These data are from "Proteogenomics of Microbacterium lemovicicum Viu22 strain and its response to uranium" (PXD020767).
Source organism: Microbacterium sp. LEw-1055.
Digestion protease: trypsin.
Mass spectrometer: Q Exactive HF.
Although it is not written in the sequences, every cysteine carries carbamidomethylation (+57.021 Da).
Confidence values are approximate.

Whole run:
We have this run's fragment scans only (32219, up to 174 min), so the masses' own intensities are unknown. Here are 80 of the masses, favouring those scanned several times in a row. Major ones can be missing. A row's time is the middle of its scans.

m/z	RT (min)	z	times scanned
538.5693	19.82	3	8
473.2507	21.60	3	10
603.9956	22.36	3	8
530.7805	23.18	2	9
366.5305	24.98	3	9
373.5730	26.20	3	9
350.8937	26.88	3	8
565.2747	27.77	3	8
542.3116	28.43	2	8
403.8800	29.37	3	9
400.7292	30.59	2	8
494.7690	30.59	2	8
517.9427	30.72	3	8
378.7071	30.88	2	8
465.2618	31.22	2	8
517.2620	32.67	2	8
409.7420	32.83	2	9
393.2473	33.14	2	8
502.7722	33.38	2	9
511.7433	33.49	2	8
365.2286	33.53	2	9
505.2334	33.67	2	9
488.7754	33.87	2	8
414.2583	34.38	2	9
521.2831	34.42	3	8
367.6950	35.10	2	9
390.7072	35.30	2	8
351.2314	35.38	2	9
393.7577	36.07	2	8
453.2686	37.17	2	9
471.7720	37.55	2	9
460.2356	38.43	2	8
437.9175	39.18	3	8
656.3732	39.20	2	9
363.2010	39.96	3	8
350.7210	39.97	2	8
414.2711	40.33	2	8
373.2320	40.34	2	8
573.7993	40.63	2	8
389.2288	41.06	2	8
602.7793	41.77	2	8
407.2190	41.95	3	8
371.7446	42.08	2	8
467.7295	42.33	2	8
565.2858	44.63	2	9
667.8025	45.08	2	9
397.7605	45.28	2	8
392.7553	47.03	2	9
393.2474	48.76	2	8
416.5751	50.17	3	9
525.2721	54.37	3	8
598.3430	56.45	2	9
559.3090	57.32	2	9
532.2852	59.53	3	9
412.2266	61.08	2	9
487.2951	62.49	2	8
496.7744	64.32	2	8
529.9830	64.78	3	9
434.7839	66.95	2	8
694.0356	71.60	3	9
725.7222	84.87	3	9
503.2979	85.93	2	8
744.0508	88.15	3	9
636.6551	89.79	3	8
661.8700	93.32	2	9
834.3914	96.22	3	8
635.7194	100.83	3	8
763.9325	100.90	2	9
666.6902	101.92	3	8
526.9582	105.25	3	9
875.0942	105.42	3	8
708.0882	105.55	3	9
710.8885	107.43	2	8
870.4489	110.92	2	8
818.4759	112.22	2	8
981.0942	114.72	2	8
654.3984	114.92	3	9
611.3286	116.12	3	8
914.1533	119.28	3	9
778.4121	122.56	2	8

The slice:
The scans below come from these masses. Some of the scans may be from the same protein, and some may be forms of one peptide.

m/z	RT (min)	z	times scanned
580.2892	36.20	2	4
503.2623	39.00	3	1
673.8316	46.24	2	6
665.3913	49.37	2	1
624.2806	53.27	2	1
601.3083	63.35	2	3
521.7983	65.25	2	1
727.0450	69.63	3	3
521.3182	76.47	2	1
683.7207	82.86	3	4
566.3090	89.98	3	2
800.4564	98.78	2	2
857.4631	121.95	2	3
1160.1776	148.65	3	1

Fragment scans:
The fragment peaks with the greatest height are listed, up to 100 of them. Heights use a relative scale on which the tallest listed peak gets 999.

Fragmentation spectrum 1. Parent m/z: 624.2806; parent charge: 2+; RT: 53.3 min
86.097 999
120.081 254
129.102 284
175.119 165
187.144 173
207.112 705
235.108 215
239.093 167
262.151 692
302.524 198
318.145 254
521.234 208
Marked peaks: 175.119 is y1 +R | 262.151 is y2 +S | 521.234 is y5 +SGD | 235.108 is b2 +SF | 318.145 is b3-H2O | 207.112 is a2 | 86.097 is imm(L/I) | 120.081 is imm(F)
Proposed sequence: SFTIYDSGDSR
Probability correct: 0.90

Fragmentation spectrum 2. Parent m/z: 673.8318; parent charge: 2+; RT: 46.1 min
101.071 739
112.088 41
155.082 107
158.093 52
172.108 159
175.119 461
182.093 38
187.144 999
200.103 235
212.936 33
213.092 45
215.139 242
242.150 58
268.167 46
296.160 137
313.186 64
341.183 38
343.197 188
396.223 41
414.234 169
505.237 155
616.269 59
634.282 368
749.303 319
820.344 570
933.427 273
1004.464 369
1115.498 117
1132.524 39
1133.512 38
Marked peaks: 175.119 is y1 +R | 505.237 is y5 | 634.282 is y6 +E | 749.303 is y7 +D | 820.344 is y8 +A | 933.427 is y9 +L | 1004.464 is y10 +A | 1132.524 is y11 +Q | 215.139 is b2 +TL | 343.197 is b3 +Q | 414.234 is b4 +A | 158.093 is y1-NH3 | 616.269 is y6-H2O | 1115.498 is y11-NH3 | 396.223 is b4-H2O | 187.144 is a2 | 172.108 is int. QA-CO | 200.103 is int. QA | 242.150 is int. LQ | 313.186 is int. LQA | 101.071 is imm(Q) | 112.088 is imm(R-NH3)
Proposed sequence: TLQALADEGSADR
Probability correct: 0.99

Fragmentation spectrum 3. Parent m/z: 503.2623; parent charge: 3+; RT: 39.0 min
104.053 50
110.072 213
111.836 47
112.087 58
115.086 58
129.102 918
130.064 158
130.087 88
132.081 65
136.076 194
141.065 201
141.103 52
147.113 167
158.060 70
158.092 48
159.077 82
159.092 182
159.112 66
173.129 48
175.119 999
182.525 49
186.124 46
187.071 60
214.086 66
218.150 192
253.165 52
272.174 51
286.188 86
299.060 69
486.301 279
Marked peaks: no assignments
Proposed sequence: no confident match

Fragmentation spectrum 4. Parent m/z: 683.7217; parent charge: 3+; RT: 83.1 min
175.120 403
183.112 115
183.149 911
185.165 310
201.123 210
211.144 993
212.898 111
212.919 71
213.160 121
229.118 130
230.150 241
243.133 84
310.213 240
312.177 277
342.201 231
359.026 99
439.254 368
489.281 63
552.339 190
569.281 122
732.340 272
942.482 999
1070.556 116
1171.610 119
Marked peaks: 175.120 is y1 +R | 312.177 is y2 +H | 569.281 is y5 +GAE | 732.340 is y6 +Y | 942.482 is y8 +PI | 1070.556 is y9 +K | 1171.610 is y10 +T | 310.213 is int. VPL | 342.201 is int. LVE | 439.254 is int. PLVE | 552.339 is int. PLVEI
Proposed sequence: AGVPLVEIVTKPIYGAEHR
Probability correct: 0.90

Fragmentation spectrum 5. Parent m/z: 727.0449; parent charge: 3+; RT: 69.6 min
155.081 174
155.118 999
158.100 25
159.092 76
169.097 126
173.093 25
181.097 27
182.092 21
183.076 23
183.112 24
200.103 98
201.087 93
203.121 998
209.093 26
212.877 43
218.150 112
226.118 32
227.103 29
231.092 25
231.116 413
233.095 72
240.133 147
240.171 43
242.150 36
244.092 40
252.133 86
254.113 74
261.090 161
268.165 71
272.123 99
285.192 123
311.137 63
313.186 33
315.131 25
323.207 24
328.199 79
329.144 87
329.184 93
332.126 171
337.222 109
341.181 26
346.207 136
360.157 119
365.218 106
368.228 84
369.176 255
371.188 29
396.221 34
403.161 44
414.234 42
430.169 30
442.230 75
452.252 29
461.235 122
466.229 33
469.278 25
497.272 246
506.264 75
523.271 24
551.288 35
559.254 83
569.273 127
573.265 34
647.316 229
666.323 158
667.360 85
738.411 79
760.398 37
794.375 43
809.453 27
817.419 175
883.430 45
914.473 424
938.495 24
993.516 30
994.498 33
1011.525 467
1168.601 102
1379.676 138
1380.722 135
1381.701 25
Marked peaks: 218.150 is y2 +AK | 346.207 is y3 +Q | 461.235 is y4 +D | 647.316 is y5 +W | 760.398 is y6 +I | 817.419 is y7 +G | 914.473 is y8 +P | 1011.525 is y9 +P | 506.264 is y9(2+) | 231.116 is b2 +VM | 360.157 is b3 +E | 559.254 is b6 +AAG | 1168.601 is b12 | 328.199 is y3-H2O | 329.184 is y3-NH3 | 993.516 is y9-H2O | 994.498 is y9-NH3 | 203.121 is a2 | 155.081 is int. PG | 169.097 is int. PA | 173.093 is int. EA-CO | 183.076 is int. EA-H2O | 200.103 is int. QA | 201.087 is int. EA | 209.093 is int. EP-H2O | 227.103 is int. EP | 233.095 is int. ME-CO | 240.133 is int. PAA | 242.150 is int. AGI | 244.092 is int. DQ | 252.133 is int. PPG | 254.113 is int. EAA-H2O | 261.090 is int. ME | 268.165 is int. PGI | 272.123 is int. EAA | 313.186 is int. AAGI | 315.131 is int. DQA | 329.144 is int. EAAG | 332.126 is int. MEA | 365.218 is int. PPGI | 368.228 is int. KPAA | 369.176 is int. PAAE | 403.161 is int. MEAA | 430.169 is int. WDQ | 466.229 is int. PAAEP | 569.273 is int. PGIWD | 666.323 is int. PPGIWD | 159.092 is imm(W)
Proposed sequence: VMEAAGIKPAAEPPGIWDQAK
Probability correct: 0.99

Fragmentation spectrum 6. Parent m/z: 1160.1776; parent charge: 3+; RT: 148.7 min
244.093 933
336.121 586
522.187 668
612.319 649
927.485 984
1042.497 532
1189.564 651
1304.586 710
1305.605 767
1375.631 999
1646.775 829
Marked peaks: 612.319 is y6 | 927.485 is y9 +AML | 1042.497 is y10 +D | 1189.564 is y11 +F | 1304.586 is y12 +D | 1375.631 is y13 +A | 1646.775 is y16 +GTL | 244.093 is b3 +DAG | 522.187 is b5 +YD
Proposed sequence: DAGYDVSDYCDVDPLFGTLADFDAMLAASHAR
Probability correct: 0.90

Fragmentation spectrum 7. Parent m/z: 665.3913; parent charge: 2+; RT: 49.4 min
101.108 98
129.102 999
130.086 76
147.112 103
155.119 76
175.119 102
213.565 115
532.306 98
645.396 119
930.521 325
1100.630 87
Marked peaks: 147.112 is y1 +K | 532.306 is y6 | 645.396 is y7 +I | 930.521 is y10 +GID | 1100.630 is y12 +AV | 129.102 is y1-H2O | 130.086 is y1-NH3 | 101.108 is a1
Proposed sequence: KTAVGIDIGGTGIK
Probability correct: 0.90

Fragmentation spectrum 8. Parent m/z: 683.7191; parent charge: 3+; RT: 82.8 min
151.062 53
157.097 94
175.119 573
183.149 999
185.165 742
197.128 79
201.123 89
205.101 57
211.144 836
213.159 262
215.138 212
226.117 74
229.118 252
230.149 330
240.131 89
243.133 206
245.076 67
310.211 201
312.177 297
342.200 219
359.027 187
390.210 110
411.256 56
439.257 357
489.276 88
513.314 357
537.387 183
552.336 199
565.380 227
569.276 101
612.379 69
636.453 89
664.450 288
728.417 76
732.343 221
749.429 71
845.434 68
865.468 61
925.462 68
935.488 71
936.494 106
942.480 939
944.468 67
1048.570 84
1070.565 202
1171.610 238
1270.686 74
Same precursor as scan 4 and at about the same time. Recurring here: that scan's y1, y2, y5, y6, y8, y9 and y10.
Marked peaks: 175.119 is y1 +R | 312.177 is y2 +H | 569.276 is y5 +GAE | 732.343 is y6 +Y | 845.434 is y7 +I | 942.480 is y8 +P | 1070.565 is y9 +K | 1171.610 is y10 +T | 1270.686 is y11 +V | 925.462 is y8-NH3 | 310.211 is int. VPL | 342.200 is int. LVE | 439.257 is int. PLVE | 552.336 is int. PLVEI
Proposed sequence: AGVPLVEIVTKPIYGAEHR
Probability correct: 0.99
Probable second peptide in the scan: IVDEGDGGQKLADFLVSQR [z=3] - 213.159 is b2 | 390.210 is y3 | 489.276 is y4 | 749.429 is y6 | 935.488 is y8 | 1048.570 is y9

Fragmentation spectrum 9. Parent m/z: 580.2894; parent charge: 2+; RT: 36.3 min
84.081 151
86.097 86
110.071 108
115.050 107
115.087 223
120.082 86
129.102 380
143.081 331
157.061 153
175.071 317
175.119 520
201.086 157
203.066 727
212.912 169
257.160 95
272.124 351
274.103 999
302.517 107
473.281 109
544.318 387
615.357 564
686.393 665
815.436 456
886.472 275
Marked peaks: 175.119 is y1 +R | 473.281 is y4 +QAV | 544.318 is y5 +A | 615.357 is y6 +A | 686.393 is y7 +A | 815.436 is y8 +E | 886.472 is y9 +A | 203.066 is b2 +SD | 274.103 is b3 +A | 257.160 is y2-NH3 | 175.071 is a2 | 115.087 is int. AA-CO | 143.081 is int. AA | 201.086 is int. AE | 272.124 is int. AAE
Proposed sequence: SDAAEAAAQAVR
Probability correct: 0.99

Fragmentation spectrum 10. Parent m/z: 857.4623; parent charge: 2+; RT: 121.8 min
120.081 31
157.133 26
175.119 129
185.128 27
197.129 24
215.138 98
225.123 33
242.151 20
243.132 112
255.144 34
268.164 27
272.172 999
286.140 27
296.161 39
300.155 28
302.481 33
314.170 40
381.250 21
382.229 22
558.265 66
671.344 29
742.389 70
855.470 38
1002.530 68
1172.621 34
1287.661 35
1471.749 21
Marked peaks: 175.119 is y1 +R | 272.172 is y2 +P | 558.265 is y5 +GND | 671.344 is y6 +I | 742.389 is y7 +A | 855.470 is y8 +I | 1002.530 is y9 +F | 1172.621 is y11 +GL | 1287.661 is y12 +D | 243.132 is b2 +EL | 314.170 is b3 +A | 255.144 is y2-NH3 | 225.123 is b2-H2O | 296.161 is b3-H2O | 215.138 is a2 | 157.133 is int. LA-CO | 185.128 is int. LA | 242.151 is int. AIG | 286.140 is int. LDG | 300.155 is int. ALD | 120.081 is imm(F)
Proposed sequence: ELALDGLFIAIGNDPR
Probability correct: 0.99

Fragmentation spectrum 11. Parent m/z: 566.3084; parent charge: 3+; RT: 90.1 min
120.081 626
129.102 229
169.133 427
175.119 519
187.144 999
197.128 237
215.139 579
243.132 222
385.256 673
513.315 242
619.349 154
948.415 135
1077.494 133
Marked peaks: 175.119 is y1 +R | 385.256 is y3 +PL | 513.315 is y4 +Q | 215.139 is b2 +TI | 197.128 is b2-H2O | 187.144 is a2 | 243.132 is int. LE
Proposed sequence: TILELEEENIQPLR
Probability correct: 0.90

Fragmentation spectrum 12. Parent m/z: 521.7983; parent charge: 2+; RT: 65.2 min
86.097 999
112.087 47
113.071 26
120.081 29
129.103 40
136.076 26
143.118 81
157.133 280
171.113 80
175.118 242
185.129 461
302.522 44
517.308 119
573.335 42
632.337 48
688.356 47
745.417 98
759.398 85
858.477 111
Marked peaks: 175.118 is y1 +R | 573.335 is y5 | 688.356 is y6 +D | 759.398 is y7 +A | 858.477 is y8 +V | 185.129 is b2 +LA | 157.133 is a2 | 143.118 is int. AV-CO | 171.113 is int. AV | 86.097 is imm(L/I) | 112.087 is imm(R-NH3)
Proposed sequence: LAVADAVLDR
Probability correct: 0.99

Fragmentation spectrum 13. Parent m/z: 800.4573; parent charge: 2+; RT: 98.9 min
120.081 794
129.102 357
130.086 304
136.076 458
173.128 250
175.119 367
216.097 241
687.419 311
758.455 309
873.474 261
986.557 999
Marked peaks: 175.119 is y1 +R | 687.419 is y7 | 758.455 is y8 +A | 873.474 is y9 +D | 986.557 is y10 +I | 216.097 is int. NT
Proposed sequence: VSINTVIDASVVGGLR
Probability correct: 0.90

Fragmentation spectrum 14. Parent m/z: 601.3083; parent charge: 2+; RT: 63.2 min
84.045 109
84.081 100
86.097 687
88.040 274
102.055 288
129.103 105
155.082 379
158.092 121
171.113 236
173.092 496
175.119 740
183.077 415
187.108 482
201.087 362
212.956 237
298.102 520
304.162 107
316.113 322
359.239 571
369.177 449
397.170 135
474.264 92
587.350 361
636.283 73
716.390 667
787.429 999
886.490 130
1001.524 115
Marked peaks: 175.119 is y1 +R | 359.239 is y3 +AL | 474.264 is y4 +D | 587.350 is y5 +I | 716.390 is y6 +E | 787.429 is y7 +A | 886.490 is y8 +V | 1001.524 is y9 +D | 201.087 is b2 +EA | 316.113 is b3 +D | 158.092 is y1-NH3 | 183.077 is b2-H2O | 298.102 is b3-H2O | 397.170 is b4-H2O | 102.055 is a1 | 173.092 is a2 | 171.113 is int. VA | 84.045 is imm(E-H2O) | 86.097 is imm(L/I) | 88.040 is imm(D)
Proposed sequence: EADVAEIDALR
Probability correct: 0.99

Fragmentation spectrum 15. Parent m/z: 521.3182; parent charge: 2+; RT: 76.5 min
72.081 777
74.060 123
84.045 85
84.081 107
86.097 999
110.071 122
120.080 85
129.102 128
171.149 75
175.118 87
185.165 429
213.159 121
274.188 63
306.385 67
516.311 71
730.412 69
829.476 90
Marked peaks: 175.118 is y1 +R | 274.188 is y2 +V | 516.311 is y4 +LE | 730.412 is y6 +VD | 829.476 is y7 +V | 213.159 is b2 +LV | 185.165 is a2 | 72.081 is imm(V) | 84.045 is imm(E-H2O) | 86.097 is imm(L/I)
Proposed sequence: LVVVDLEVR
Probability correct: 0.99

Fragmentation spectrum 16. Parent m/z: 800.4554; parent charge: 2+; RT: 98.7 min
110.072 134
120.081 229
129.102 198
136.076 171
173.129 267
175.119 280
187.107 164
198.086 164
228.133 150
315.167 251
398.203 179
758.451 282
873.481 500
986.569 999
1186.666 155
The same precursor as scan 13 and at about the same time. Recurring here: that scan's y1, y8, y9 and y10.
Marked peaks: 175.119 is y1 +R | 758.451 is y8 | 873.481 is y9 +D | 986.569 is y10 +I | 1186.666 is y12 +TV | 187.107 is b2 +VS | 228.133 is int. IN | 315.167 is int. SIN
Proposed sequence: VSINTVIDASVVGGLR
Probability correct: 0.90

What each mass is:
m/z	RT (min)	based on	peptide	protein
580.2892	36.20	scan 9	SDAAEAAAQAVR	-
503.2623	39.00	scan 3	not assigned	-
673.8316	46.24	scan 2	TLQALADEGSADR	-
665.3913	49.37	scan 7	KTAVGIDIGGTGIK	-
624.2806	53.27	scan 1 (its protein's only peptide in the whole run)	SFTIYDSGDSR	DNA 3'-5' helicase (A0AAJ5VD16) (rests on one peptide)
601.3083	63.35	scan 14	EADVAEIDALR	-
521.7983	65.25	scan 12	LAVADAVLDR	-
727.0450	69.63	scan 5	VMEAAGIKPAAEPPGIWDQAK	-
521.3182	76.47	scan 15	LVVVDLEVR	-
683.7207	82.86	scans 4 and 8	AGVPLVEIVTKPIYGAEHR	-
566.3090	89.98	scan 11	TILELEEENIQPLR	-
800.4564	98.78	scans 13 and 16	VSINTVIDASVVGGLR	-
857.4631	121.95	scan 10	ELALDGLFIAIGNDPR	-
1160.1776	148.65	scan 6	DAGYDVSDYCDVDPLFGTLADFDAMLAASHAR	-